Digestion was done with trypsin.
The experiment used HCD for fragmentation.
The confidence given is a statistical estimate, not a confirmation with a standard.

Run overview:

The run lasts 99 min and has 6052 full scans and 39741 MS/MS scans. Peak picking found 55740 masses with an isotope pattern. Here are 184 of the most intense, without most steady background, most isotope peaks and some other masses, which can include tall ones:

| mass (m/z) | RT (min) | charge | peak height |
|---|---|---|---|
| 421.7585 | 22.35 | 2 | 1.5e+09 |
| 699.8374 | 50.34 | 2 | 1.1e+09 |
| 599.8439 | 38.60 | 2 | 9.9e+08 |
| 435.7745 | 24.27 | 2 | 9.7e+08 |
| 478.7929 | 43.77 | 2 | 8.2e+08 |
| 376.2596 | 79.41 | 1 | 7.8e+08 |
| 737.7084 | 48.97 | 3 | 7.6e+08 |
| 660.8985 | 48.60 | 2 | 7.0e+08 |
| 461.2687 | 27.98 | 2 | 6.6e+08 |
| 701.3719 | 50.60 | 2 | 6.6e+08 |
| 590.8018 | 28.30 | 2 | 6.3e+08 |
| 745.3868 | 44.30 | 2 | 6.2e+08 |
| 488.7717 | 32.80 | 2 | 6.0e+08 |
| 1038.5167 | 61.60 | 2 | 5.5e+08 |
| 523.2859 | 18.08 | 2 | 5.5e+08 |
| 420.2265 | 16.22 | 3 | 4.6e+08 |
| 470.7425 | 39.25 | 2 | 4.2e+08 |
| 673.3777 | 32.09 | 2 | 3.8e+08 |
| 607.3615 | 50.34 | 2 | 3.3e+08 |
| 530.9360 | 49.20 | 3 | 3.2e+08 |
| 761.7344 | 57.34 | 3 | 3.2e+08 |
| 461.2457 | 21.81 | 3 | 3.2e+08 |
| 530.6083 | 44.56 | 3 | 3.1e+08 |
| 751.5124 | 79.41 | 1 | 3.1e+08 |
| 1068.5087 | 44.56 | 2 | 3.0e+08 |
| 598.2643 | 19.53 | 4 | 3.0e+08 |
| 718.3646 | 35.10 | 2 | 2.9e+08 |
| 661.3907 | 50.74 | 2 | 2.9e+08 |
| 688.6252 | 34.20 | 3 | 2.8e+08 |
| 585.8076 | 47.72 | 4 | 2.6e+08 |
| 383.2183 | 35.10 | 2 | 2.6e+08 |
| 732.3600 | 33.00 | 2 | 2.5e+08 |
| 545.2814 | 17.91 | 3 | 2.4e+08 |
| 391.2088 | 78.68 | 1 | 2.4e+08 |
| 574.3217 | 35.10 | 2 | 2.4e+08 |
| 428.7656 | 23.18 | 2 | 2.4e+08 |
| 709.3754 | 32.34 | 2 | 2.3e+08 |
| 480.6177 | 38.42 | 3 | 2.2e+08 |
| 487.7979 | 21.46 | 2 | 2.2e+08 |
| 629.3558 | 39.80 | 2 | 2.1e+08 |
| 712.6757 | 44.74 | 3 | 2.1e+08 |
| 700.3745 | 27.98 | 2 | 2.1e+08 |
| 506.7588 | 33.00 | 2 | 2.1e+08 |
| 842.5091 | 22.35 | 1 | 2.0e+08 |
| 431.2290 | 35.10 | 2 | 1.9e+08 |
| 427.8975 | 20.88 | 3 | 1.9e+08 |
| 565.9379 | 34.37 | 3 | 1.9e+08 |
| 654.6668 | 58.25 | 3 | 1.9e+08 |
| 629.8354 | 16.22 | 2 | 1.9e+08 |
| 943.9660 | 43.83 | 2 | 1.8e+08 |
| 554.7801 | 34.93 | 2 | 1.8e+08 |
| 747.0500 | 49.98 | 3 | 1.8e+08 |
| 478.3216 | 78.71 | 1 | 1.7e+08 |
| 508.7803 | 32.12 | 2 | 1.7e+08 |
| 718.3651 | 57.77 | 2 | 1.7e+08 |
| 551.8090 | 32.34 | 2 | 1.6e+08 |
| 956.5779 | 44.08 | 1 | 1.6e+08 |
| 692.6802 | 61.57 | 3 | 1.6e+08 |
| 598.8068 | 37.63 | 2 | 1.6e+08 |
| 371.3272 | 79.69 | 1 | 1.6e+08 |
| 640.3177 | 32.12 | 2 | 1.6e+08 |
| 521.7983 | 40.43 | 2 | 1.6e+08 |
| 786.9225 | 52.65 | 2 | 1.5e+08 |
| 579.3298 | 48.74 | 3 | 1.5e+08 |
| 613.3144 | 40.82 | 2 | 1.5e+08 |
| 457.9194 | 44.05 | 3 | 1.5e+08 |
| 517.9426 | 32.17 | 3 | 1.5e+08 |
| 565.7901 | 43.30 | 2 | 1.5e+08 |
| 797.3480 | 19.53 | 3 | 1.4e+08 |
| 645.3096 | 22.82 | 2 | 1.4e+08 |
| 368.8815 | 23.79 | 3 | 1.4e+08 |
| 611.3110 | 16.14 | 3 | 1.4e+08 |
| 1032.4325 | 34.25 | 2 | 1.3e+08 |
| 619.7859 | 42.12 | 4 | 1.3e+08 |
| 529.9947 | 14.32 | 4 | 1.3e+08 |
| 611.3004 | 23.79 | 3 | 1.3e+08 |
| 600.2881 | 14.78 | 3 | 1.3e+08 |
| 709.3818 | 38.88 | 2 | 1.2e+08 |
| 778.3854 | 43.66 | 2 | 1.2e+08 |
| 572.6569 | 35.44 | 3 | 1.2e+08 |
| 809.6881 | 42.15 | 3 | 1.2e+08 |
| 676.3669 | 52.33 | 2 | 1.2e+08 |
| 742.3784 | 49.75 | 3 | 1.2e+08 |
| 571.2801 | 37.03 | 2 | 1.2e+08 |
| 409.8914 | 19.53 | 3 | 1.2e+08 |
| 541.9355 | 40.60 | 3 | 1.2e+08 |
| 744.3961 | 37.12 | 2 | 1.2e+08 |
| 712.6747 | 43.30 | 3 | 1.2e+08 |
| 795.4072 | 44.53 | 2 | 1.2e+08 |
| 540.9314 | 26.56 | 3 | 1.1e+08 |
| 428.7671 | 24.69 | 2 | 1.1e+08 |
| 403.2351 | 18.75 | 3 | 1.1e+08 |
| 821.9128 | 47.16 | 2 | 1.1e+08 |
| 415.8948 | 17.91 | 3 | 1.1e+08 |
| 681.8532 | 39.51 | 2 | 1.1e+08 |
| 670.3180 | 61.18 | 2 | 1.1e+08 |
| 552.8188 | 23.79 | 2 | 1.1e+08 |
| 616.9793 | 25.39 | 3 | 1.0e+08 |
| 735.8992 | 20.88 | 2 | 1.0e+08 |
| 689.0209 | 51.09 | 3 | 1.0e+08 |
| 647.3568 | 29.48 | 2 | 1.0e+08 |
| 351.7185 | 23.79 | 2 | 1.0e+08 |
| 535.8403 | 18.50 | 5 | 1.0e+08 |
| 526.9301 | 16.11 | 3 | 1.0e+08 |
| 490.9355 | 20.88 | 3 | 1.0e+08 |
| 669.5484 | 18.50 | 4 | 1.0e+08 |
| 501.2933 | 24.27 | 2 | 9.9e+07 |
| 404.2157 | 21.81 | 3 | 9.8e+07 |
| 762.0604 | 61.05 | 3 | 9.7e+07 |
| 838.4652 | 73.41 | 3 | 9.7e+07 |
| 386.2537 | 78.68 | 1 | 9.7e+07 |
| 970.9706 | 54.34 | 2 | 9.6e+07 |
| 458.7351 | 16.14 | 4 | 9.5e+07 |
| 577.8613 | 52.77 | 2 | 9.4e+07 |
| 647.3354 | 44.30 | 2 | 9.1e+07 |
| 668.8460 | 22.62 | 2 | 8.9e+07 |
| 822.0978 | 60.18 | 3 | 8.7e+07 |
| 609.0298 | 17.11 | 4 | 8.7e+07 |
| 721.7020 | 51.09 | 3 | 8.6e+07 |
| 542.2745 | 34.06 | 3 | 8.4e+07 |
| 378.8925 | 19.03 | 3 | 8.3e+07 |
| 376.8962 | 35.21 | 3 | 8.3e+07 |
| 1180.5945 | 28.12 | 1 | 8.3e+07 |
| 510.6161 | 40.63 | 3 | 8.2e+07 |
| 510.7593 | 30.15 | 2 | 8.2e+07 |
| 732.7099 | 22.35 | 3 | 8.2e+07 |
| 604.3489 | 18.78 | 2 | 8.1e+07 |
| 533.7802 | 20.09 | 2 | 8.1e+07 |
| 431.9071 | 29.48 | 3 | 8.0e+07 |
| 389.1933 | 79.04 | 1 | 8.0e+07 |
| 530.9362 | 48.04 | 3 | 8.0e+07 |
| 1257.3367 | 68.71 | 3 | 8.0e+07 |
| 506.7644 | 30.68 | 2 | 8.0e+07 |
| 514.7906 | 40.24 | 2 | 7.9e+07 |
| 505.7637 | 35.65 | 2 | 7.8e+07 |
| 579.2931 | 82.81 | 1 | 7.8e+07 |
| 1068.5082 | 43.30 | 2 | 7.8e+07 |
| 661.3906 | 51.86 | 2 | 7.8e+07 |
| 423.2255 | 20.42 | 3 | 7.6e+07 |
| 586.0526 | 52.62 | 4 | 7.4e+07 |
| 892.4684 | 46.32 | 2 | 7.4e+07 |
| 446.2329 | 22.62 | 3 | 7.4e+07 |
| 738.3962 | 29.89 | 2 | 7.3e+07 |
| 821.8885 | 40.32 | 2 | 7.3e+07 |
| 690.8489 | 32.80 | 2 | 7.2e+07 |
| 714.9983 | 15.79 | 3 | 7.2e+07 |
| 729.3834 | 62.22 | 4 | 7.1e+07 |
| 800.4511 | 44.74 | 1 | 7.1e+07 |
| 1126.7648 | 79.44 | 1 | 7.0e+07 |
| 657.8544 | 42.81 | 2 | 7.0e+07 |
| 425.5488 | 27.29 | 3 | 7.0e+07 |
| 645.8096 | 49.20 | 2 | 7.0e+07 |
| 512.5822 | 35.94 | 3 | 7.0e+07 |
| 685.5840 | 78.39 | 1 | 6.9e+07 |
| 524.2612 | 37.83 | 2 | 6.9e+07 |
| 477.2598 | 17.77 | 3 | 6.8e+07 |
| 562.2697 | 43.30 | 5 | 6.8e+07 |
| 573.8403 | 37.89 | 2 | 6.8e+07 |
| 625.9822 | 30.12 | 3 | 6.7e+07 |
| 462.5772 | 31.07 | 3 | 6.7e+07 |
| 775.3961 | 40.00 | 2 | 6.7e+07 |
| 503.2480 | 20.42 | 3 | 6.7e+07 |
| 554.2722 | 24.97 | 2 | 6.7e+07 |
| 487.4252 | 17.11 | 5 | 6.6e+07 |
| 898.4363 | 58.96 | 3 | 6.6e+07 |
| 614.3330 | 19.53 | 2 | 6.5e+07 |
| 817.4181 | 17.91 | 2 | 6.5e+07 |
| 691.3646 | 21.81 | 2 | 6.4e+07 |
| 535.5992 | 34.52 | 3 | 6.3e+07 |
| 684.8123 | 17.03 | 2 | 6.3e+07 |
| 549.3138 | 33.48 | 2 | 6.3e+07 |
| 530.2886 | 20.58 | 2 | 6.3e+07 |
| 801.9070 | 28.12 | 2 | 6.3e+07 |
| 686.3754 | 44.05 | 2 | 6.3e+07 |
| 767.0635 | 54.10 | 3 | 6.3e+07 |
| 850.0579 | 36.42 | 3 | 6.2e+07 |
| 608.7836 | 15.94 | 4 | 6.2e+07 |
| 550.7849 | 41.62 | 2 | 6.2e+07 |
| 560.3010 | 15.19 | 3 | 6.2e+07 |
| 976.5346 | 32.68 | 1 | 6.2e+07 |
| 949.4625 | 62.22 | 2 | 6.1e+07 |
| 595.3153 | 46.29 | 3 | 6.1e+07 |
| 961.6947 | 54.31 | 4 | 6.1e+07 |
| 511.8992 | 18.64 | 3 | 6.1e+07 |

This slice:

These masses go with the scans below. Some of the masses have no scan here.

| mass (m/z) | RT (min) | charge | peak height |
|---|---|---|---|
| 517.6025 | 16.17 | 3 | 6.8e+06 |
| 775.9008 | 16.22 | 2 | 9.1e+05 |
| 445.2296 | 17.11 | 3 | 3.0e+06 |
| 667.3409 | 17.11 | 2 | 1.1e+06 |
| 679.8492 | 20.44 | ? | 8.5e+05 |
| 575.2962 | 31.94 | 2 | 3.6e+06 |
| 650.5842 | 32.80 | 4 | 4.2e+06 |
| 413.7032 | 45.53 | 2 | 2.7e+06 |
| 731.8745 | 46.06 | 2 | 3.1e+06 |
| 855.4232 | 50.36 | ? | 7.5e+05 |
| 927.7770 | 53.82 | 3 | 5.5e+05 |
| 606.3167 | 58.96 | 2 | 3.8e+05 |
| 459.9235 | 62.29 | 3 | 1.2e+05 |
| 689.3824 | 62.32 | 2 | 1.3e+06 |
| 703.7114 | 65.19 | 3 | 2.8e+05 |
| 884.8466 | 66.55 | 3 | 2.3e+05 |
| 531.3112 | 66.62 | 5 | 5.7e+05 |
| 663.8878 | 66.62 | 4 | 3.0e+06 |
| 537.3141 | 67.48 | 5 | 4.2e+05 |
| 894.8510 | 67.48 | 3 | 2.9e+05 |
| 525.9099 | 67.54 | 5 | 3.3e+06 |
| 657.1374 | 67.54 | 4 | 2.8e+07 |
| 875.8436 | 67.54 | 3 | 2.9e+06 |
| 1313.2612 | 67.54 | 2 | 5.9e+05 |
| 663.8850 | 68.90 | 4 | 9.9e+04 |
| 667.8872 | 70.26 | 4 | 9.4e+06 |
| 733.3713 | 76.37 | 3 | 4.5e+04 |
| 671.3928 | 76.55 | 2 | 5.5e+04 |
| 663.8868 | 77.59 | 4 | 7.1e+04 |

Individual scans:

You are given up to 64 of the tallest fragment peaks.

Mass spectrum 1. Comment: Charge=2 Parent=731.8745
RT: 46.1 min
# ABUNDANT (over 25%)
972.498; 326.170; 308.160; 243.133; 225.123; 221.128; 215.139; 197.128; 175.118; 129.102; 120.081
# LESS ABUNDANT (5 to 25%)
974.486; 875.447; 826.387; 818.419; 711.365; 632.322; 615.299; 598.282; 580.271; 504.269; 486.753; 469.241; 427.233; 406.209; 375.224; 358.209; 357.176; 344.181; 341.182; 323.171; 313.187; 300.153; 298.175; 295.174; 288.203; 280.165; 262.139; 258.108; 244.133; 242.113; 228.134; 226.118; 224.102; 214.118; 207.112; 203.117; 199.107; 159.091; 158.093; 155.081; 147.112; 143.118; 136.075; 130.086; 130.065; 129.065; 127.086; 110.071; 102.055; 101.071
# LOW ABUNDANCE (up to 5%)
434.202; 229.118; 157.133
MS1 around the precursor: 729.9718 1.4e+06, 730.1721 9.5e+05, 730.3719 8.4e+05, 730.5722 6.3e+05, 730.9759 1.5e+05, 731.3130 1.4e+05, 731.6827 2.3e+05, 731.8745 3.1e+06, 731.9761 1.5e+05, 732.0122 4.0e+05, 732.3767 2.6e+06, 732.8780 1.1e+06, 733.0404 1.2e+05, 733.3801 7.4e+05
Match: ELTFPGSVQEIDK
Confidence: confident
Fragment ions: 147.112 -> y1 | 262.139 -> y2 | 375.224 -> y3 | 504.269 -> y4 | 632.322 -> y5 | 818.419 -> y7 | 875.447 -> y8 | 972.498 -> y9 | 486.753 -> y9++ | 243.133 -> b2 | 344.181 -> b3 | 129.102 -> y1-H2O | 130.086 -> y1-NH3 | 615.299 -> y5-NH3 | 225.123 -> b2-H2O | 326.170 -> b3-H2O | 102.055 -> a1 | 215.139 -> a2 | 127.086 -> int PG-CO | 155.081 -> int PG | 224.102 -> int PGS-H2O | 228.134 -> int VQ | 229.118 -> int ID | 242.113 -> int PGS | 258.108 -> int QE | 341.182 -> int PGSV | 357.176 -> int VQE | 469.241 -> int PGSVQ | 598.282 -> int PGSVQE | 101.071 -> imm(Q) | 120.081 -> imm(F)

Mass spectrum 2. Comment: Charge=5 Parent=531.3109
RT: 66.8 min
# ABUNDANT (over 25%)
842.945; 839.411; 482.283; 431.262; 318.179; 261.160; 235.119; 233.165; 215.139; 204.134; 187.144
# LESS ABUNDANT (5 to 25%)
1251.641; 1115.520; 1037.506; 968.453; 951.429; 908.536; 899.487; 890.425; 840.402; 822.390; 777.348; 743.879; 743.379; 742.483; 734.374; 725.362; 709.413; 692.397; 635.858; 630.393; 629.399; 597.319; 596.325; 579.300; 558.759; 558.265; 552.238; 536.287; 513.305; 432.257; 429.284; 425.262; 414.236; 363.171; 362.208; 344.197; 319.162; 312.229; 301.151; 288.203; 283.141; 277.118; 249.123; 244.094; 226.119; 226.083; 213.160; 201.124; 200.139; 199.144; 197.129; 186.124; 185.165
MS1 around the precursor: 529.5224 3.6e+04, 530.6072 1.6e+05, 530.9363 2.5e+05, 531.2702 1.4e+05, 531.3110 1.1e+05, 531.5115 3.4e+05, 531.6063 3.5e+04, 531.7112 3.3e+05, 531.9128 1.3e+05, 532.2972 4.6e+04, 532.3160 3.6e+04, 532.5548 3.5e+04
Match: AKPHTIFLPQHIDADLILVVLNGK
Confidence: fairly confident
Fragment ions: 204.134 -> y2 | 318.179 -> y3 | 431.262 -> y4 | 629.399 -> y6 | 742.483 -> y7 | 200.139 -> b2 | 908.536 -> b8 | 635.858 -> b11++ | 692.397 -> b12++ | 842.945 -> b15++ | 899.487 -> b16++ | 186.124 -> y2-H2O | 301.151 -> y3-NH3 | 414.236 -> y4-NH3 | 513.305 -> y5-NH3 | 312.229 -> int LVV | 344.197 -> int TIF-H2O | 362.208 -> int TIF

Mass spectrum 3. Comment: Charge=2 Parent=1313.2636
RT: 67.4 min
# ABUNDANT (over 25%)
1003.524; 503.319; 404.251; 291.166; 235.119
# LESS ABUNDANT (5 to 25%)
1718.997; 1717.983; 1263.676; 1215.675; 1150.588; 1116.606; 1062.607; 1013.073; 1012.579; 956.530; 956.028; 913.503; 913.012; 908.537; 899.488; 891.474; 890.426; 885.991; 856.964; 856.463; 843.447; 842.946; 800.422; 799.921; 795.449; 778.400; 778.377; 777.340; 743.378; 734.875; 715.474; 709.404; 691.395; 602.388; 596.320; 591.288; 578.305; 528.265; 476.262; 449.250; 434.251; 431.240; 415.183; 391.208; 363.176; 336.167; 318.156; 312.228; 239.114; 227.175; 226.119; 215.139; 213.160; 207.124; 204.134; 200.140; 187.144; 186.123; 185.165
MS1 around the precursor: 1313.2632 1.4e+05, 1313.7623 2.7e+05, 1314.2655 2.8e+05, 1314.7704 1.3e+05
Match: AKPHTIFLPQHIDADLILVVLSGK
Confidence: confident
Fragment ions: 204.134 -> y2 | 291.166 -> y3 | 404.251 -> y4 | 503.319 -> y5 | 602.388 -> y6 | 715.474 -> y7 | 1717.983 -> y16 | 200.140 -> b2 | 434.251 -> b4 | 795.449 -> b7 | 908.537 -> b8 | 842.946 -> b15++ | 899.488 -> b16++ | 956.028 -> b17++ | 1012.579 -> b18++ | 186.123 -> y2-H2O | 312.228 -> int LVV | 318.156 -> int PHT-H2O | 336.167 -> int PHT | 363.176 -> int PQH | 415.183 -> int IDAD | 449.250 -> int PHTI | 476.262 -> int LPQH | 591.288 -> int PQHID | 596.320 -> int PHTIF | 709.404 -> int PHTIFL | 843.447 -> b15++ isotope | 956.530 -> b17++ isotope | 1013.073 -> b18++ isotope | 1718.997 -> y16 isotope

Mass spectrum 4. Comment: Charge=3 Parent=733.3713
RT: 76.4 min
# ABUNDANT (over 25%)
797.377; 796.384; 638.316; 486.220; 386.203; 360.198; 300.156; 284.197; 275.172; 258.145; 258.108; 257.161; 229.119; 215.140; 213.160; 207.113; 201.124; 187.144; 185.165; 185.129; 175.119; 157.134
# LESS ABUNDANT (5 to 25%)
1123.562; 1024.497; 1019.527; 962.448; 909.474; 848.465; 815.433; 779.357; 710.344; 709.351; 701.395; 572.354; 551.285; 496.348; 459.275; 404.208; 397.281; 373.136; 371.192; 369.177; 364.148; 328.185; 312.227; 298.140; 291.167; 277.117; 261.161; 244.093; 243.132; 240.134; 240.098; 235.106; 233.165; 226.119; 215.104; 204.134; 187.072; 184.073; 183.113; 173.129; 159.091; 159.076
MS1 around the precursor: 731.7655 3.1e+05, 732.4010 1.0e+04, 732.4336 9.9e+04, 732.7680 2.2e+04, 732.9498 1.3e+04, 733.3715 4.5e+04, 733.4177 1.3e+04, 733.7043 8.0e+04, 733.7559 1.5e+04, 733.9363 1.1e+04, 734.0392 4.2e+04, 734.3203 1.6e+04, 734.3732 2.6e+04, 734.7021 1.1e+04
Match: IDAADLESFLVDISASFEQK
Confidence: fairly confident
Fragment ions: 275.172 -> y2 | 551.285 -> y4 | 638.316 -> y5 | 709.351 -> y6 | 796.384 -> y7 | 909.474 -> y8 | 1024.497 -> y9 | 1123.562 -> y10 | 229.119 -> b2 | 300.156 -> b3 | 371.192 -> b4 | 486.220 -> b5 | 962.448 -> b9 | 257.161 -> y2-H2O | 258.145 -> y2-NH3 | 386.203 -> y3-H2O | 779.357 -> y7-NH3 | 201.124 -> a2 | 258.108 -> int DAA | 328.185 -> int LVD | 364.148 -> int ESF | 373.136 -> int DAAD

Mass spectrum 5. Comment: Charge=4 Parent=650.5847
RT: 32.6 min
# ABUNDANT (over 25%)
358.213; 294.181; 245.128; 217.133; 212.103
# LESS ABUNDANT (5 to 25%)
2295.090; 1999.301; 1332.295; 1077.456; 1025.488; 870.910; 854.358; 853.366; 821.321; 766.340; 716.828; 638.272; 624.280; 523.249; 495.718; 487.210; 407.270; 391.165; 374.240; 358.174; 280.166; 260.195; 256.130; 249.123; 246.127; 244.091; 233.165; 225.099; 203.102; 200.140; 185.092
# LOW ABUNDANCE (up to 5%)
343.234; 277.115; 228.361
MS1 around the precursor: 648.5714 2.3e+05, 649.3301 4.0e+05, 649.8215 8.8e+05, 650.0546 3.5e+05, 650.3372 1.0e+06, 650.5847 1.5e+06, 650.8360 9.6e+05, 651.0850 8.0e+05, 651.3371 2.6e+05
Match: IKETASVLPNIGQGISHSQDSSSSR as its M+1 isotope
Confidence: fairly confident
Fragment ions: 523.249 -> y5 | 638.272 -> y6 | 766.340 -> y7 | 853.366 -> y8 | 495.718 -> y9++ | 1077.456 -> y10 | 624.280 -> y12++ | 716.828 -> y14++ | 245.128 -> y2-NH3 | 487.210 -> y9-NH3++ | 343.234 -> a3

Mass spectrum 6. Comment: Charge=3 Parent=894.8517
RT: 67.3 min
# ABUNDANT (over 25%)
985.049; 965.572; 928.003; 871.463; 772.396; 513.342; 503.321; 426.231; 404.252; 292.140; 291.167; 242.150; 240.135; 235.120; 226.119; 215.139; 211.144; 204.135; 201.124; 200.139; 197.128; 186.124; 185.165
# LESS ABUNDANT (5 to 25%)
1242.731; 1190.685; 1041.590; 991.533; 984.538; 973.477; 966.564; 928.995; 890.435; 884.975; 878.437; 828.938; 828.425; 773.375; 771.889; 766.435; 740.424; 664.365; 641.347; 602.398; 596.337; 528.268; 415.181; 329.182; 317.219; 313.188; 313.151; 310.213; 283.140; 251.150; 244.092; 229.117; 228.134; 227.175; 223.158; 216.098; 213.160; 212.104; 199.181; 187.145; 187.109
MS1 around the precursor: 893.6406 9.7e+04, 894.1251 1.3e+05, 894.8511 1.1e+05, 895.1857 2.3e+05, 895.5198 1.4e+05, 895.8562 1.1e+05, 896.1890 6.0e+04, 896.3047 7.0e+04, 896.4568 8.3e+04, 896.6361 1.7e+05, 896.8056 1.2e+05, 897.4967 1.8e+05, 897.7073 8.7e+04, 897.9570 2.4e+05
Match: AKPH(+57.02)TIFLPQHIDADLILVVLSGK
Confidence: tentative
Other possibilities: AK(+57.02)PHTIFLPQHIDADLILVVLSGK (doubtful)
The peaks do not settle the modification site.
Fragment ions for the leading candidate: 204.135 -> y2 | 291.167 -> y3 | 404.252 -> y4 | 503.321 -> y5 | 602.398 -> y6 | 1242.731 -> y12 | 200.139 -> b2 | 965.572 -> b8 | 1190.685 -> b10 | 664.365 -> b11++ | 871.463 -> b15++ | 928.003 -> b16++ | 984.538 -> b17++ | 186.124 -> y2-H2O | 187.109 -> y2-NH3 | 415.181 -> int IDAD | 985.049 -> b17++ isotope

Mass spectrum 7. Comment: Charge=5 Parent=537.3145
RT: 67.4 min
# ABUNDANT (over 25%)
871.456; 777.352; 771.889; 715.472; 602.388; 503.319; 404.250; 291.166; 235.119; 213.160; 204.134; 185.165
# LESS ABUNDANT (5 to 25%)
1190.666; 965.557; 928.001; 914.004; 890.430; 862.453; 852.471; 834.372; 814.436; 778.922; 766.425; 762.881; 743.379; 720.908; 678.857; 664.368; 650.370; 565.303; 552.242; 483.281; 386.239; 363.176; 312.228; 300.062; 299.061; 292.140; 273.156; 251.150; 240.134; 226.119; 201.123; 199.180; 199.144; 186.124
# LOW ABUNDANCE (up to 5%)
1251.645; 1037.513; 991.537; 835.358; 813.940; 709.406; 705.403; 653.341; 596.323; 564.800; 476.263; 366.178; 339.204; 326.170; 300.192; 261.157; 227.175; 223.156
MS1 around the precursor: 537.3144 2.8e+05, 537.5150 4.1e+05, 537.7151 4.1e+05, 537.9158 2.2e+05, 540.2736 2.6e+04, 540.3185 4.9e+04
Relative to scan 3, this peptide measures about 57.02 Da heavier. Shared peaks include scan 3's y2, y3, y4, y5, y6 and y7. Shifted by that mass, divided by the ion's charge: that scan's b7 to 852.471, b8 to 965.557, b15++ to 871.456, b16++ to 928.001.
Match: AK(+57.02)PHTIFLPQHIDADLILVVLSGK
Confidence: tentative
Other possibilities: AKPH(+57.02)TIFLPQHIDADLILVVLSGK (doubtful)
The peaks do not settle the modification site.
Fragment ions for the leading candidate: 204.134 -> y2 | 291.166 -> y3 | 404.250 -> y4 | 503.319 -> y5 | 602.388 -> y6 | 715.472 -> y7 | 705.403 -> b6 | 852.471 -> b7 | 965.557 -> b8 | 483.281 -> b8++ | 1190.666 -> b10 | 664.368 -> b11++ | 720.908 -> b12++ | 813.940 -> b14++ | 871.456 -> b15++ | 928.001 -> b16++ | 186.124 -> y2-H2O | 273.156 -> y3-H2O | 386.239 -> y4-H2O | 240.134 -> b2-NH3 | 862.453 -> b15-H2O++ | 185.165 -> int LV-CO | 199.144 -> int VV | 199.180 -> int LI-CO | 201.123 -> int LS | 213.160 -> int LV | 223.156 -> int HI-CO | 226.119 -> int PQ | 227.175 -> int LI | 235.119 -> int PH | 251.150 -> int HI | 300.192 -> int VLS | 312.228 -> int LVV | 339.204 -> int LPQ | 363.176 -> int PQH | 366.178 -> int HID | 476.263 -> int LPQH | 596.323 -> int PHTIF | 709.406 -> int PHTIFL | 814.436 -> b14++ isotope

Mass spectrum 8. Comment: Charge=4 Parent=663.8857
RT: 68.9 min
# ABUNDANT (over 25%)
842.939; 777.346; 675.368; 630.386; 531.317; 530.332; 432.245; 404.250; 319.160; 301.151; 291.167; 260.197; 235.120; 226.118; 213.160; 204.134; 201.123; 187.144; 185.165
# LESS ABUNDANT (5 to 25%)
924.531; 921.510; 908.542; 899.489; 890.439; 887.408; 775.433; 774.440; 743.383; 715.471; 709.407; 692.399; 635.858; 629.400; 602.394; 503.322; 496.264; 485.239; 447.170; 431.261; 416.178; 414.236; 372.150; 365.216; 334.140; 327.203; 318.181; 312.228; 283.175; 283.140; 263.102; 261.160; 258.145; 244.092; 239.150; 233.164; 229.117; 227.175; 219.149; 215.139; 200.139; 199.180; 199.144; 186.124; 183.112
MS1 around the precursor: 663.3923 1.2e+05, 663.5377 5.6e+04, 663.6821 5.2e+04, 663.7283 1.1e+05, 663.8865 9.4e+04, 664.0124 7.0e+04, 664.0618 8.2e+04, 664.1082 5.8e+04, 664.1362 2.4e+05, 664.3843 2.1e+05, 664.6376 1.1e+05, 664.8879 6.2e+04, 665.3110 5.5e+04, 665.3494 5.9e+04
The same neutral mass as scan 2, in a different charge state, but 2 min later. Shared peaks include that scan's b11++, b12++, b15++, b16++, y2, y3, y4 and y6.
Match: AKPHTIFLPQHIDADLILVVLNGK
Confidence: fairly confident
Fragment ions: 204.134 -> y2 | 318.181 -> y3 | 431.261 -> y4 | 530.332 -> y5 | 629.400 -> y6 | 200.139 -> b2 | 908.542 -> b8 | 635.858 -> b11++ | 692.399 -> b12++ | 842.939 -> b15++ | 899.489 -> b16++ | 186.124 -> y2-H2O | 301.151 -> y3-NH3 | 414.236 -> y4-NH3 | 183.112 -> b2-NH3 | 312.228 -> int LVV | 327.203 -> int VLN | 709.407 -> int PHTIFL

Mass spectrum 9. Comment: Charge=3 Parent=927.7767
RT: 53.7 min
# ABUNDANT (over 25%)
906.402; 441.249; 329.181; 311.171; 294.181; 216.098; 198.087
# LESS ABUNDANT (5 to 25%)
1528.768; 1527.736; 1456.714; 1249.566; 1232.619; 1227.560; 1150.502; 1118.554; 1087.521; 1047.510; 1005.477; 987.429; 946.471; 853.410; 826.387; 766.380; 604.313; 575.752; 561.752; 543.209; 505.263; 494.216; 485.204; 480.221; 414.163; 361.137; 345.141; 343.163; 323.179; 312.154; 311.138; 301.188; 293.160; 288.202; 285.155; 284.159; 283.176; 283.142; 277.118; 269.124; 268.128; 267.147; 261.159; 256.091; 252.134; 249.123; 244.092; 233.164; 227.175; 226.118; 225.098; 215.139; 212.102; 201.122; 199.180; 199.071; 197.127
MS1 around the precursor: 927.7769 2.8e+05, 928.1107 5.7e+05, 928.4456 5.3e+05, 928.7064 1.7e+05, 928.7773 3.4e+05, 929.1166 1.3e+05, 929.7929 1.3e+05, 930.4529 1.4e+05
Match: NTIFESGTDAAFASHK(+57.02)TNEVYFFK
Confidence: doubtful
Fragment ions: 294.181 -> y2 | 441.249 -> y3 | 604.313 -> y4 | 946.471 -> y7 | 1047.510 -> y8 | 1232.619 -> y9 | 1456.714 -> y11 | 1527.736 -> y12 | 216.098 -> b2 | 329.181 -> b3 | 198.087 -> b2-H2O | 199.071 -> b2-NH3 | 311.171 -> b3-H2O | 312.154 -> b3-NH3 | 301.188 -> a3 | 197.127 -> int TI-H2O | 215.139 -> int TI | 225.098 -> int SH | 233.164 -> int IF-CO | 244.092 -> int NE | 249.123 -> int FE-CO | 261.159 -> int IF | 277.118 -> int FE | 283.142 -> int YF-CO | 311.138 -> int YF | 343.163 -> int NEV | 345.141 -> int TNE | 361.137 -> int SGTD

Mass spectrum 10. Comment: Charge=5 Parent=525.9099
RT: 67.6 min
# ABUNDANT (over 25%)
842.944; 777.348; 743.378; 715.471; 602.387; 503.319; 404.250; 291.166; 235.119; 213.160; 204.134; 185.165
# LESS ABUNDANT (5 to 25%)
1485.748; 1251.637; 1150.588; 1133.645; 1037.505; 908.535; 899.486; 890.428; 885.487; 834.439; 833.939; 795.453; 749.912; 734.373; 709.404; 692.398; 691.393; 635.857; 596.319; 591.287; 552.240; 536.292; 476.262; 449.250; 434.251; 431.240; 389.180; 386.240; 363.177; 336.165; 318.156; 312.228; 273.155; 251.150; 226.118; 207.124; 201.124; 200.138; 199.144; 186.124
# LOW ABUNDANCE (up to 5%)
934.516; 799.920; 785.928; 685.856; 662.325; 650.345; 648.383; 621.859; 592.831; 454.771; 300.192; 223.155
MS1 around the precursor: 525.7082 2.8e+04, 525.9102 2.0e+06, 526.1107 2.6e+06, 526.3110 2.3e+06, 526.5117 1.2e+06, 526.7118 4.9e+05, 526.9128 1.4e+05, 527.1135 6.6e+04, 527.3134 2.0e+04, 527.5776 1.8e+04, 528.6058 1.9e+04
Same neutral mass as scan 3, in a different charge state and at about the same time. The peaks in common include that scan's b15++, b16++, y2, y3, y4, y5, y6 and y7.
Match: AKPHTIFLPQHIDADLILVVLSGK
Confidence: confident
Fragment ions: 204.134 -> y2 | 291.166 -> y3 | 404.250 -> y4 | 503.319 -> y5 | 602.387 -> y6 | 715.471 -> y7 | 200.138 -> b2 | 434.251 -> b4 | 648.383 -> b6 | 795.453 -> b7 | 908.535 -> b8 | 454.771 -> b8++ | 1133.645 -> b10 | 635.857 -> b11++ | 692.398 -> b12++ | 749.912 -> b13++ | 842.944 -> b15++ | 899.486 -> b16++ | 186.124 -> y2-H2O | 273.155 -> y3-H2O | 386.240 -> y4-H2O | 833.939 -> b15-H2O++ | 185.165 -> int LV-CO | 199.144 -> int VV | 201.124 -> int LS | 207.124 -> int PH-CO | 213.160 -> int LV | 223.155 -> int HI-CO | 226.118 -> int PQ | 235.119 -> int PH | 251.150 -> int HI | 300.192 -> int VLS | 312.228 -> int LVV | 318.156 -> int PHT-H2O | 336.165 -> int PHT | 363.177 -> int PQH | 449.250 -> int PHTI | 476.262 -> int LPQH | 591.287 -> int PQHID | 596.319 -> int PHTIF | 662.325 -> int PQHIDA | 709.404 -> int PHTIFL | 834.439 -> b15-H2O++ isotope

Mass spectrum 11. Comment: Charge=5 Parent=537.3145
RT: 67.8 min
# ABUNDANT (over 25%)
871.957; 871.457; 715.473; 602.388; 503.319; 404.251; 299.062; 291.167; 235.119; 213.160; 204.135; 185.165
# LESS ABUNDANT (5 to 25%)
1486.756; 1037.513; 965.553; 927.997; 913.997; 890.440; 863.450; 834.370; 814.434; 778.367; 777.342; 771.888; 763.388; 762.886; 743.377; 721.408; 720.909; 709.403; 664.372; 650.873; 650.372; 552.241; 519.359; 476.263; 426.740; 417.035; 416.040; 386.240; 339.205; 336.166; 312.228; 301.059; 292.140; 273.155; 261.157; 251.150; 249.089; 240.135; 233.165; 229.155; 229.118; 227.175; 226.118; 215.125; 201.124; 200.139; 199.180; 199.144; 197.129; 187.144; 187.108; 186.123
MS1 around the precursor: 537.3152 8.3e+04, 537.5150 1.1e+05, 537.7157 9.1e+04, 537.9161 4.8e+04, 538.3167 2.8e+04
Match: AKPH(+57.02)TIFLPQHIDADLILVVLSGK
Confidence: tentative
Other possibilities: AK(+57.02)PHTIFLPQHIDADLILVVLSGK (doubtful)
The peaks do not settle the modification site.
Fragment ions for the leading candidate: 204.135 -> y2 | 291.167 -> y3 | 404.251 -> y4 | 503.319 -> y5 | 602.388 -> y6 | 715.473 -> y7 | 200.139 -> b2 | 426.740 -> b7++ | 965.553 -> b8 | 664.372 -> b11++ | 720.909 -> b12++ | 871.457 -> b15++ | 927.997 -> b16++ | 186.123 -> y2-H2O | 187.108 -> y2-NH3 | 273.155 -> y3-H2O | 386.240 -> y4-H2O | 185.165 -> int LV-CO | 199.144 -> int VV | 199.180 -> int LI-CO | 201.124 -> int LS | 213.160 -> int LV | 226.118 -> int PQ | 227.175 -> int LI | 229.118 -> int ID | 233.165 -> int IF-CO | 251.150 -> int HI | 261.157 -> int IF | 292.140 -> int PH(+57.02) | 312.228 -> int LVV | 339.205 -> int LPQ | 476.263 -> int LPQH | 721.408 -> b12++ isotope | 871.957 -> b15++ isotope

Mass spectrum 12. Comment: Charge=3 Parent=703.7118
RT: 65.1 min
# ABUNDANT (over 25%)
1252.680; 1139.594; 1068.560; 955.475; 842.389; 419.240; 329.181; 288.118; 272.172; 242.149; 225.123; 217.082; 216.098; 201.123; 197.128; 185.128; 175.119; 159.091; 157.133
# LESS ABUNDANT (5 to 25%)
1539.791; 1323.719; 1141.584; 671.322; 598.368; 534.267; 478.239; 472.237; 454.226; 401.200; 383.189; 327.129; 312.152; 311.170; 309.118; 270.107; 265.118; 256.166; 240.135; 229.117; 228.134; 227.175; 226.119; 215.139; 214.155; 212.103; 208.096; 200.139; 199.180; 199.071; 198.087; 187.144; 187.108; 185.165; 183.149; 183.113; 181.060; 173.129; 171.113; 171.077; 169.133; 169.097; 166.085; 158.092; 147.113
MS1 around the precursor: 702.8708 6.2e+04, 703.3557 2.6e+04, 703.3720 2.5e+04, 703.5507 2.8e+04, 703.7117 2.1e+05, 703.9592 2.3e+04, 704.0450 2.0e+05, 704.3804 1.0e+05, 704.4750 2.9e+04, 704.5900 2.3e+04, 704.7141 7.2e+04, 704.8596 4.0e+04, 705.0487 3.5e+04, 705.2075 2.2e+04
Match: IQSQLSEALAIIGNHDFPR
Confidence: fairly confident
Fragment ions: 175.119 -> y1 | 272.172 -> y2 | 419.240 -> y3 | 534.267 -> y4 | 671.322 -> y5 | 842.389 -> y7 | 955.475 -> y8 | 478.239 -> y8++ | 1068.560 -> y9 | 1139.594 -> y10 | 1252.680 -> y11 | 1323.719 -> y12 | 1539.791 -> y14 | 242.149 -> b2 | 329.181 -> b3 | 158.092 -> y1-NH3 | 225.123 -> b2-NH3 | 311.170 -> b3-H2O | 312.152 -> b3-NH3 | 214.155 -> a2 | 157.133 -> int AL-CO | 171.113 -> int IG | 173.129 -> int LS-CO | 183.113 -> int LS-H2O | 185.128 -> int AL | 198.087 -> int QS-H2O | 199.071 -> int SE-H2O | 199.180 -> int II-CO | 201.123 -> int LS | 216.098 -> int QS | 217.082 -> int SE | 227.175 -> int II | 256.166 -> int ALA | 270.107 -> int SEA-H2O | 288.118 -> int SEA | 401.200 -> int LSEA

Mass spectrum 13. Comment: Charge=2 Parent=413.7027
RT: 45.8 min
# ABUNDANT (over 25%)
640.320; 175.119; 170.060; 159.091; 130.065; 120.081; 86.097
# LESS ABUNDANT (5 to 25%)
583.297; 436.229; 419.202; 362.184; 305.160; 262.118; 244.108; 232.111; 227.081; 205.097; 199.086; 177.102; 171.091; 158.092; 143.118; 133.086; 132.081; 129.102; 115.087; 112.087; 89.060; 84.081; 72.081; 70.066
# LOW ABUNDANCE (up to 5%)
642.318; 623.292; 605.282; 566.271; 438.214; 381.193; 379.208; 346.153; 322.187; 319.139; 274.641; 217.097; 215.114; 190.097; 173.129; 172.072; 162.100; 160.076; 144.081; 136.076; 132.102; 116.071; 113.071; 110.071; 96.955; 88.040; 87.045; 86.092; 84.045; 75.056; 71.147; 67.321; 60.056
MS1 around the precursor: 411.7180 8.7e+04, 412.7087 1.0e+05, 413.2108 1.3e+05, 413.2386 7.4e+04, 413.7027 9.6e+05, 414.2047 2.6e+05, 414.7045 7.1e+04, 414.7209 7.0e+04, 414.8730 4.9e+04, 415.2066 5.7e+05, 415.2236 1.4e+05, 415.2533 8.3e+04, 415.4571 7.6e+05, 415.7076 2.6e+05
Match: WGFGGFR
Confidence: confident
Fragment ions: 175.119 -> y1 | 322.187 -> y2 | 379.208 -> y3 | 436.229 -> y4 | 583.297 -> y5 | 640.320 -> y6 | 244.108 -> b2 | 158.092 -> y1-NH3 | 305.160 -> y2-NH3 | 362.184 -> y3-NH3 | 419.202 -> y4-NH3 | 566.271 -> y5-NH3 | 623.292 -> y6-NH3 | 262.118 -> int GFG | 319.139 -> int GFGG | 112.087 -> imm(R-NH3) | 120.081 -> imm(F) | 159.091 -> imm(W)

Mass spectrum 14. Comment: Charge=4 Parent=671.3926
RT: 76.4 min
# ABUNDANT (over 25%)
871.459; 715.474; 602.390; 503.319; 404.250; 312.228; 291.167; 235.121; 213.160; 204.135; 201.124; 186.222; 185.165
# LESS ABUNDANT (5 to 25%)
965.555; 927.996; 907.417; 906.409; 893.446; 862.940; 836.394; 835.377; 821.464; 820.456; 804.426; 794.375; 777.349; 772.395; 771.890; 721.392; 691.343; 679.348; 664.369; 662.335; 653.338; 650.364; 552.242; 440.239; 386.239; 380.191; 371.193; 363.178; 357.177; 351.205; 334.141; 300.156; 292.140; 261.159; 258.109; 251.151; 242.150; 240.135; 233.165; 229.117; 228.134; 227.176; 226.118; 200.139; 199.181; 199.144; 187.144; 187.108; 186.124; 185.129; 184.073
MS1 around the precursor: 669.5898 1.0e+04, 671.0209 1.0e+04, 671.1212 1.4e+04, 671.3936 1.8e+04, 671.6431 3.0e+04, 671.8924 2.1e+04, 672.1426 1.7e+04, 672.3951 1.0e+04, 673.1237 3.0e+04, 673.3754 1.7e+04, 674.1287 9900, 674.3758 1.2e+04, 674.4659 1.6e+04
Match: AK(+57.02)PHTIFLPQHIDADLILVVLSGK
Confidence: doubtful
Other possibilities: AKPH(+57.02)TIFLPQHIDADLILVVLSGK (doubtful)
The peaks do not settle the modification site.
Fragment ions for the leading candidate: 204.135 -> y2 | 291.167 -> y3 | 404.250 -> y4 | 503.319 -> y5 | 602.390 -> y6 | 715.474 -> y7 | 965.555 -> b8 | 664.369 -> b11++ | 871.459 -> b15++ | 927.996 -> b16++ | 186.124 -> y2-H2O | 187.108 -> y2-NH3 | 386.239 -> y4-H2O | 240.135 -> b2-NH3 | 862.940 -> b15-NH3++ | 300.156 -> int IDA | 312.228 -> int LVV | 363.178 -> int PQH

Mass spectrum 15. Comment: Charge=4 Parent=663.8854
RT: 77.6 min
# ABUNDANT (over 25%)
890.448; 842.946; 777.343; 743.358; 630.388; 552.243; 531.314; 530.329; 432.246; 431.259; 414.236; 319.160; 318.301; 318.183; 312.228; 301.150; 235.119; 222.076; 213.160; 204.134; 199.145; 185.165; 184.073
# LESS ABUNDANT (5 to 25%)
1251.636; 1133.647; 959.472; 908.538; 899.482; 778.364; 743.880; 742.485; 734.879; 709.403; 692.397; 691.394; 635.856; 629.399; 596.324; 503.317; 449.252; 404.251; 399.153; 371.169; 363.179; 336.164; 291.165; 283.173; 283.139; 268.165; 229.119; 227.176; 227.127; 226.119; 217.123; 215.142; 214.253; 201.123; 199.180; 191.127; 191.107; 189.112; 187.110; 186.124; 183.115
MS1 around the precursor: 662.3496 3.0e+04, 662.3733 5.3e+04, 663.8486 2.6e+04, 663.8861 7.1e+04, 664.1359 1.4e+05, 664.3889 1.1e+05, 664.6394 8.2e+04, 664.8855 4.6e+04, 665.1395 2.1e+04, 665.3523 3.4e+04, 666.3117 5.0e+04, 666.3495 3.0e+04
Same precursor as scan 8, but 9 min later. The peaks in common include that scan's b12++, b15++, b16++, y2, y3, y4, y5 and y6.
Match: AKPHTIFLPQHIDADLILVVLNGK
Confidence: confident
Fragment ions: 204.134 -> y2 | 318.183 -> y3 | 431.259 -> y4 | 530.329 -> y5 | 629.399 -> y6 | 742.485 -> y7 | 908.538 -> b8 | 1133.647 -> b10 | 635.856 -> b11++ | 692.397 -> b12++ | 842.946 -> b15++ | 899.482 -> b16++ | 186.124 -> y2-H2O | 187.110 -> y2-NH3 | 301.150 -> y3-NH3 | 414.236 -> y4-NH3 | 183.115 -> b2-NH3 | 312.228 -> int LVV | 336.164 -> int PHT | 363.179 -> int PQH | 449.252 -> int PHTI | 596.324 -> int PHTIF | 709.403 -> int PHTIFL

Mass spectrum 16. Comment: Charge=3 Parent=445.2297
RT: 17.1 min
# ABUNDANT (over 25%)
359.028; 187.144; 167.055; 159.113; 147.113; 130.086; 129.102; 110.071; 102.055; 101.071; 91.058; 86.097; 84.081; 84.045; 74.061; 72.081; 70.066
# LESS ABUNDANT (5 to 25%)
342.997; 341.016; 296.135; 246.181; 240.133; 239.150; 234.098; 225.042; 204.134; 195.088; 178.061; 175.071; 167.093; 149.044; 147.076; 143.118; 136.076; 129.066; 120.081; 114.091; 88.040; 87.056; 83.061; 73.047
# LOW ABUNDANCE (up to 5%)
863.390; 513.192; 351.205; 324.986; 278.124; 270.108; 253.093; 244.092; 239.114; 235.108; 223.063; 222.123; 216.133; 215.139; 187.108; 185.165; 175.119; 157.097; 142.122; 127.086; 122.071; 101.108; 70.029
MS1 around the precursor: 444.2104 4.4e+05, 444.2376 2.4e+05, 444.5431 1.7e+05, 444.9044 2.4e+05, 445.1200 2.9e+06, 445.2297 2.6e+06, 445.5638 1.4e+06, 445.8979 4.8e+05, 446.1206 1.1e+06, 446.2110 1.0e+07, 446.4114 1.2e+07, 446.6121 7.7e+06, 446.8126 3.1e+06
Match: TLQKPGDGGEFGK
Confidence: fairly confident
Fragment ions: 147.113 -> y1 | 74.061 -> y1++ | 204.134 -> y2 | 351.205 -> y3 | 863.390 -> y9 | 215.139 -> b2 | 129.102 -> y1-H2O | 130.086 -> y1-NH3 | 187.108 -> y2-NH3 | 187.144 -> a2 | 244.092 -> int GGE | 270.108 -> int PGD | 513.192 -> int PGDGGE | 70.066 -> imm(P) | 84.045 -> imm(E-H2O) | 84.081 -> imm(K-NH3) | 86.097 -> imm(L/I) | 88.040 -> imm(D) | 101.071 -> imm(Q) | 101.108 -> imm(K) | 102.055 -> imm(E) | 120.081 -> imm(F)

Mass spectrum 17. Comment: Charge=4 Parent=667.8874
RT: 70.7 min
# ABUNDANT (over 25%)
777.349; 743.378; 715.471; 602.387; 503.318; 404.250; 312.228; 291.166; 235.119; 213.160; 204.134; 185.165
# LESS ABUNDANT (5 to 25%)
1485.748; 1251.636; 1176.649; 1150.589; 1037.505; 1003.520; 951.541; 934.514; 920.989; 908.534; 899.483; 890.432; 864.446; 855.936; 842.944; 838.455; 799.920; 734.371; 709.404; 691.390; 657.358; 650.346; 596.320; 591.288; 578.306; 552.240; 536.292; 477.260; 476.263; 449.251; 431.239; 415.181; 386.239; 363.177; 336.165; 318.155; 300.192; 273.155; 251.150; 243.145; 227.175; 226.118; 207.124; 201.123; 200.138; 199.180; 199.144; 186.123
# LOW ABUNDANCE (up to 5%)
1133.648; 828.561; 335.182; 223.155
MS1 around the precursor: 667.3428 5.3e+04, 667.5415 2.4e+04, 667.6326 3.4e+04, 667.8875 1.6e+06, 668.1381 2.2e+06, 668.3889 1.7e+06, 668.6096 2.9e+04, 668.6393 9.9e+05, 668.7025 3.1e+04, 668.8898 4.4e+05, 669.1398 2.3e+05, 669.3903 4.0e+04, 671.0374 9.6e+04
Relative to scan 10, this peptide measures about 43.01 Da heavier. The peaks in common include scan 10's y2, y3, y4, y5, y6 and y7. Moved by the same mass: that scan's b2 to 243.145, b4 to 477.260, b6 to 691.390, b7 to 838.455, b8 to 951.541.
Match: AK(+43.01)PHTIFLPQHIDADLILVVLSGK
Confidence: tentative
Other possibilities: (+43.01)-AKPHTIFLPQHIDADLILVVLSGK (doubtful)
The peaks do not settle the modification site.
Fragment ions for the leading candidate: 204.134 -> y2 | 291.166 -> y3 | 404.250 -> y4 | 503.318 -> y5 | 602.387 -> y6 | 715.471 -> y7 | 828.561 -> y8 | 243.145 -> b2 | 477.260 -> b4 | 578.306 -> b5 | 691.390 -> b6 | 838.455 -> b7 | 951.541 -> b8 | 1176.649 -> b10 | 657.358 -> b11++ | 864.446 -> b15++ | 920.989 -> b16++ | 186.123 -> y2-H2O | 273.155 -> y3-H2O | 386.239 -> y4-H2O | 226.118 -> b2-NH3 | 934.514 -> b8-NH3 | 855.936 -> b15-NH3++ | 185.165 -> int LV-CO | 199.144 -> int VV | 199.180 -> int LI-CO | 201.123 -> int LS | 207.124 -> int PH-CO | 213.160 -> int LV | 223.155 -> int HI-CO | 227.175 -> int LI | 235.119 -> int PH | 251.150 -> int HI | 300.192 -> int VLS | 312.228 -> int LVV | 318.155 -> int PHT-H2O | 336.165 -> int PHT | 363.177 -> int PQH | 415.181 -> int IDAD | 449.251 -> int PHTI | 476.263 -> int LPQH | 591.288 -> int PQHID | 596.320 -> int PHTIF | 709.404 -> int PHTIFL

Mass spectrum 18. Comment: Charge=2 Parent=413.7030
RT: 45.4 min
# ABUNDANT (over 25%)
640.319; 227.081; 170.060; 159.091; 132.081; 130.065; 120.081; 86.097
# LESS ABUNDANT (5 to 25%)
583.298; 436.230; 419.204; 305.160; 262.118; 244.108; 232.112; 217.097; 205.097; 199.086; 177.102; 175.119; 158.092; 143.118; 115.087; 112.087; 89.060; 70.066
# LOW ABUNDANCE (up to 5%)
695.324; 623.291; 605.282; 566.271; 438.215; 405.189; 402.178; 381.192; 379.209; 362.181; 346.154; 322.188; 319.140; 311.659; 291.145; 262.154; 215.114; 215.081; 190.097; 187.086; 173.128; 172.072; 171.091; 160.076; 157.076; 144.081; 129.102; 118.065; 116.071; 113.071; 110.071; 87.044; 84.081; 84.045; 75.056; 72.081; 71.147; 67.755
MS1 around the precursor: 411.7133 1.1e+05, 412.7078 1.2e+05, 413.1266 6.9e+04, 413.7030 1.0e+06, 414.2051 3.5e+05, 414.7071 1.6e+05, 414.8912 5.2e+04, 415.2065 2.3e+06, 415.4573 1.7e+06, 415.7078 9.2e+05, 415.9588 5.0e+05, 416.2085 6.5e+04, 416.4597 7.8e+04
Same precursor as scan 13 and at about the same time. Recurring here: that scan's b2, y1, y2, y3, y4, y5 and y6.
Match: WGFGGFR
Confidence: confident
Fragment ions: 175.119 -> y1 | 322.188 -> y2 | 379.209 -> y3 | 436.230 -> y4 | 583.298 -> y5 | 640.319 -> y6 | 244.108 -> b2 | 158.092 -> y1-NH3 | 305.160 -> y2-NH3 | 362.181 -> y3-NH3 | 419.204 -> y4-NH3 | 566.271 -> y5-NH3 | 623.291 -> y6-NH3 | 405.189 -> prec-NH3++ | 177.102 -> int GF-CO | 205.097 -> int GF | 262.118 -> int GFG | 319.140 -> int GFGG | 112.087 -> imm(R-NH3) | 120.081 -> imm(F) | 159.091 -> imm(W)

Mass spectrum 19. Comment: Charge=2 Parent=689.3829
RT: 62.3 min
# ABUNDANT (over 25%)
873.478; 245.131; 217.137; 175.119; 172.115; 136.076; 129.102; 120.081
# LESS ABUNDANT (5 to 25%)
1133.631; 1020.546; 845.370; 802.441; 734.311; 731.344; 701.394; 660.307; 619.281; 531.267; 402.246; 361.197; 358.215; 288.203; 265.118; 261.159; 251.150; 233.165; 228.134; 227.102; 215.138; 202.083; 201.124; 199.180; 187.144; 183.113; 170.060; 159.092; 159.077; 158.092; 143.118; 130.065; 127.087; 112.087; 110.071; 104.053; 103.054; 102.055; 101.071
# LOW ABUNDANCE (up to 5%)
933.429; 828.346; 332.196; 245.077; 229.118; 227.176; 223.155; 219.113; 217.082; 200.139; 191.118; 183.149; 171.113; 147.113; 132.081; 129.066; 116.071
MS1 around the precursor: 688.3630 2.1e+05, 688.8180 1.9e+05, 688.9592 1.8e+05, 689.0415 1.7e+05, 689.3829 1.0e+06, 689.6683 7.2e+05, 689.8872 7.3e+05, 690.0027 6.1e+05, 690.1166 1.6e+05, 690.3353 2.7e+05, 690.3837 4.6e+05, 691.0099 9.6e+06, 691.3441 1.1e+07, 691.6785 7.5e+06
Match: MILFATGLENIR
Confidence: confident
Fragment ions: 175.119 -> y1 | 288.203 -> y2 | 402.246 -> y3 | 701.394 -> y6 | 802.441 -> y7 | 873.478 -> y8 | 1020.546 -> y9 | 1133.631 -> y10 | 245.131 -> b2 | 358.215 -> b3 | 158.092 -> y1-NH3 | 217.137 -> a2 | 143.118 -> int GL-CO | 159.077 -> int TG | 171.113 -> int GL | 191.118 -> int FA-CO | 199.180 -> int IL-CO | 200.139 -> int NI-CO | 219.113 -> int FA | 227.176 -> int IL | 228.134 -> int NI | 233.165 -> int LF-CO | 261.159 -> int LF | 332.196 -> int LFA | 102.055 -> imm(E) | 104.053 -> imm(M) | 112.087 -> imm(R-NH3) | 120.081 -> imm(F)

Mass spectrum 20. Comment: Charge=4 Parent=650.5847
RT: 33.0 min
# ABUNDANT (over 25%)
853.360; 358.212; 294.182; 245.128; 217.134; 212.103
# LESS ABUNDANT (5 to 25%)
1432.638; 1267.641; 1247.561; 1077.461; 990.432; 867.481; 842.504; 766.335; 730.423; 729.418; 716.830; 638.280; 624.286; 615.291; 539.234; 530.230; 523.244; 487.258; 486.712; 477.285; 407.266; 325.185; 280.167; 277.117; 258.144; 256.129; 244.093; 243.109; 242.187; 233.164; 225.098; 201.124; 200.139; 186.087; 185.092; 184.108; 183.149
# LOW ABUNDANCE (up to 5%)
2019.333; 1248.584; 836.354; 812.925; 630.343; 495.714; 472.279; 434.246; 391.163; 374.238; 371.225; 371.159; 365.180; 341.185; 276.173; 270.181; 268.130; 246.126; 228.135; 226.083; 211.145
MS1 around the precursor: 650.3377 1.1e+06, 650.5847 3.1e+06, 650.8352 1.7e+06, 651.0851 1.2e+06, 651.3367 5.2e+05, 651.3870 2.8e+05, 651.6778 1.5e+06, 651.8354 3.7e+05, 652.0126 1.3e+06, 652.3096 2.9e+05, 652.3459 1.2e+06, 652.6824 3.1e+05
Match: IKETASVLPNIGQGISHSQDSSSSR as its M+1 isotope
Confidence: confident
Fragment ions: 523.244 -> y5 | 638.280 -> y6 | 766.335 -> y7 | 853.360 -> y8 | 990.432 -> y9 | 495.714 -> y9++ | 1077.461 -> y10 | 539.234 -> y10++ | 1247.561 -> y12 | 624.286 -> y12++ | 1432.638 -> y14 | 716.830 -> y14++ | 242.187 -> b2 | 371.225 -> b3 | 472.279 -> b4 | 630.343 -> b6 | 729.418 -> b7 | 842.504 -> b8 | 245.128 -> y2-NH3 | 836.354 -> y8-NH3 | 486.712 -> y9-H2O++ | 530.230 -> y10-H2O++ | 615.291 -> y12-H2O++ | 183.149 -> int LP-CO | 184.108 -> int PN-CO | 186.087 -> int GQ | 200.139 -> int NI-CO | 201.124 -> int IS | 211.145 -> int LP | 212.103 -> int PN | 225.098 -> int SH | 228.135 -> int NI | 243.109 -> int GQG | 244.093 -> int QD | 258.144 -> int KE | 730.423 -> b7 isotope

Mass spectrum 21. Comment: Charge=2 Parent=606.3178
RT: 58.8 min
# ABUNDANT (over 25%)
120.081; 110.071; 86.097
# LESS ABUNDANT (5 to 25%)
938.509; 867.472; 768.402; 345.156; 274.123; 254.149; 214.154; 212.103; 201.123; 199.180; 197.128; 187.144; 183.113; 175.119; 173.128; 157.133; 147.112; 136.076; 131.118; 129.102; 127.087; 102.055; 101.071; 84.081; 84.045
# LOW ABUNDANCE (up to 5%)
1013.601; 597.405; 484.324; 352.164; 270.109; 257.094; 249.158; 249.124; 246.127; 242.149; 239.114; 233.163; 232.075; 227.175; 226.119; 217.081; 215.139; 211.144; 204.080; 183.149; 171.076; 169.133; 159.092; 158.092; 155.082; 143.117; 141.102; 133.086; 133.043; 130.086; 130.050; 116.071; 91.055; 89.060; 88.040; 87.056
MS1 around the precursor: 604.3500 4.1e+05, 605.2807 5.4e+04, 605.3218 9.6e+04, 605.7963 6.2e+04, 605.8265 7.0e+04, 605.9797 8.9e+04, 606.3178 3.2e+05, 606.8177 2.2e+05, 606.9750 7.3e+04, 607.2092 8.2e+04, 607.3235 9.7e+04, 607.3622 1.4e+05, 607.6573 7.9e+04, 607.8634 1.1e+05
Match: LC(+57.02)AVGFFLER
Confidence: fairly confident
Fragment ions: 175.119 -> y1 | 768.402 -> y6 | 867.472 -> y7 | 938.509 -> y8 | 274.123 -> b2 | 345.156 -> b3 | 158.092 -> y1-NH3 | 246.127 -> a2 | 352.164 -> int GFF | 84.045 -> imm(E-H2O) | 86.097 -> imm(L/I) | 102.055 -> imm(E) | 120.081 -> imm(F) | 133.043 -> imm(C(cam))

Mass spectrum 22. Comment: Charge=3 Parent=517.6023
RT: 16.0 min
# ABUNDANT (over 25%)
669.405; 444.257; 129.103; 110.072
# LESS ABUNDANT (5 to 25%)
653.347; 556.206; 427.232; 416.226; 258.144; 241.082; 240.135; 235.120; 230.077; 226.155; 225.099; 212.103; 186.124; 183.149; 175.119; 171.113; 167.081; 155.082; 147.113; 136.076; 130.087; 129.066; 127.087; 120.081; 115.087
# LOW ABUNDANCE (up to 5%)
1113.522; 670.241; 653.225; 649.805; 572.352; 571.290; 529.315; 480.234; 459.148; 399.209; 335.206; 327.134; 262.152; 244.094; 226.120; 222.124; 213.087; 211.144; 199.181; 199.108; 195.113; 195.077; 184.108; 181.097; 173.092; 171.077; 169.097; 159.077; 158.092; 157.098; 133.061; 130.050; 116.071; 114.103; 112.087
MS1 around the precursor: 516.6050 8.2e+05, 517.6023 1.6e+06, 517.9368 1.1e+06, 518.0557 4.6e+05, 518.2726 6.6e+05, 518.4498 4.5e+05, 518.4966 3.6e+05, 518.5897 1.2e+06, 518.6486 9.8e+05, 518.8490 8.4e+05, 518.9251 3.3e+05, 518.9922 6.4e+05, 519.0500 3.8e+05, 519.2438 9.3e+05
Match: IPNDNDNVPKPTAR
Confidence: fairly confident
Fragment ions: 175.119 -> y1 | 444.257 -> y4 | 572.352 -> y5 | 669.405 -> y6 | 335.206 -> y6++ | 211.144 -> b2 | 158.092 -> y1-NH3 | 427.232 -> y4-NH3 | 183.149 -> a2 | 459.148 -> int NDND | 670.241 -> int PNDNDN | 112.087 -> imm(R-NH3)

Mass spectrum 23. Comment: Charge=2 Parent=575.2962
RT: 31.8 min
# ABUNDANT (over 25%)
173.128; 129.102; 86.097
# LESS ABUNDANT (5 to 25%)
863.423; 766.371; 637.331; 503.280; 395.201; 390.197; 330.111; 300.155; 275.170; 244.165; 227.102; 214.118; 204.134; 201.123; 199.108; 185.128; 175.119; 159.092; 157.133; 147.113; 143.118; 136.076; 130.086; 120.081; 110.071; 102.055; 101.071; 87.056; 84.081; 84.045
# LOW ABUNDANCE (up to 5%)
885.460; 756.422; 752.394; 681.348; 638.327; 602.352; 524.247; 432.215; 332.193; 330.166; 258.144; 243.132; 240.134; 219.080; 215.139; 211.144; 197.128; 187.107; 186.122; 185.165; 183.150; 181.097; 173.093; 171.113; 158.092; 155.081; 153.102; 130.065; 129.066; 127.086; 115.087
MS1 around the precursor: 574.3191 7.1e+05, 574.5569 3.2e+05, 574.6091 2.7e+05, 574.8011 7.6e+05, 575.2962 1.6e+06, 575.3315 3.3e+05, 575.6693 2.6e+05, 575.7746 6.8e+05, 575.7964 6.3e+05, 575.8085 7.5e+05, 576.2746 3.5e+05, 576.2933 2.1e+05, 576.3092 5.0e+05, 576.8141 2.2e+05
Match: SLEAM(+15.99)VIDAGK
Confidence: confident
Fragment ions: 147.113 -> y1 | 204.134 -> y2 | 275.170 -> y3 | 390.197 -> y4 | 503.280 -> y5 | 602.352 -> y6 | 201.123 -> b2 | 330.166 -> b3 | 129.102 -> y1-H2O | 130.086 -> y1-NH3 | 186.122 -> y2-H2O | 187.107 -> y2-NH3 | 258.144 -> y3-NH3 | 756.422 -> y8-CH4SO | 173.128 -> a2 | 101.071 -> int AG-CO | 129.066 -> int AG | 215.139 -> int LE-CO | 219.080 -> int AM(+15.99) | 243.132 -> int LE | 300.155 -> int IDA | 84.045 -> imm(E-H2O) | 84.081 -> imm(K-NH3) | 86.097 -> imm(L/I) | 102.055 -> imm(E)

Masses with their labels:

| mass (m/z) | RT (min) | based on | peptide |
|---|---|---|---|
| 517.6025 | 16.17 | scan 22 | IPNDNDNVPKPTAR |
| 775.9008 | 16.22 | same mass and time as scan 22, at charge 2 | IPNDNDNVPKPTAR |
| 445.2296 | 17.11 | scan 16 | TLQKPGDGGEFGK |
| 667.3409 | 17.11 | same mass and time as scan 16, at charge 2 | TLQKPGDGGEFGK |
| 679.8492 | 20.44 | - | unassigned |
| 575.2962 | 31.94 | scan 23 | SLEAM(+15.99)VIDAGK |
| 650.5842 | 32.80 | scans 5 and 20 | IKETASVLPNIGQGISHSQDSSSSR as its M+1 isotope |
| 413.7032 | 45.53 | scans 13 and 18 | WGFGGFR |
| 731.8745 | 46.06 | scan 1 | ELTFPGSVQEIDK |
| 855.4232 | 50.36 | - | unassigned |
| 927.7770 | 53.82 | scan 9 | NTIFESGTDAAFASHK(+57.02)TNEVYFFK (only a guess) |
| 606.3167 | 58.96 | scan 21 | LC(+57.02)AVGFFLER |
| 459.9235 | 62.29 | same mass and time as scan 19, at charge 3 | MILFATGLENIR |
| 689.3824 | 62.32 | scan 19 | MILFATGLENIR |
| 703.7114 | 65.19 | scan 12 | IQSQLSEALAIIGNHDFPR |
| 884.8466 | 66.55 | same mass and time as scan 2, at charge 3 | AKPHTIFLPQHIDADLILVVLNGK |
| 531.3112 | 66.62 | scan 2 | AKPHTIFLPQHIDADLILVVLNGK |
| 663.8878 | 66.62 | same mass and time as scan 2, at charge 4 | AKPHTIFLPQHIDADLILVVLNGK |
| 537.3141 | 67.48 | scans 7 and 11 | AK(+57.02)PHTIFLPQHIDADLILVVLSGK (uncertain) |
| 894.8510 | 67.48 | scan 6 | AKPH(+57.02)TIFLPQHIDADLILVVLSGK (only a guess) |
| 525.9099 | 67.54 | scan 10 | AKPHTIFLPQHIDADLILVVLSGK |
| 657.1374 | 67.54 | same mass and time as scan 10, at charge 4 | AKPHTIFLPQHIDADLILVVLSGK |
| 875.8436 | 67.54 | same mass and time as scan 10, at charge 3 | AKPHTIFLPQHIDADLILVVLSGK |
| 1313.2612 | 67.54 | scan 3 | AKPHTIFLPQHIDADLILVVLSGK |
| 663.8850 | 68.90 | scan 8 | AKPHTIFLPQHIDADLILVVLNGK |
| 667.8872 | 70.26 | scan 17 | AK(+43.01)PHTIFLPQHIDADLILVVLSGK (site uncertain) |
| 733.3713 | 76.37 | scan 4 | IDAADLESFLVDISASFEQK |
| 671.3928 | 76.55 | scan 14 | AK(+57.02)PHTIFLPQHIDADLILVVLSGK (only a guess) |
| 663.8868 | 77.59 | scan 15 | AKPHTIFLPQHIDADLILVVLNGK |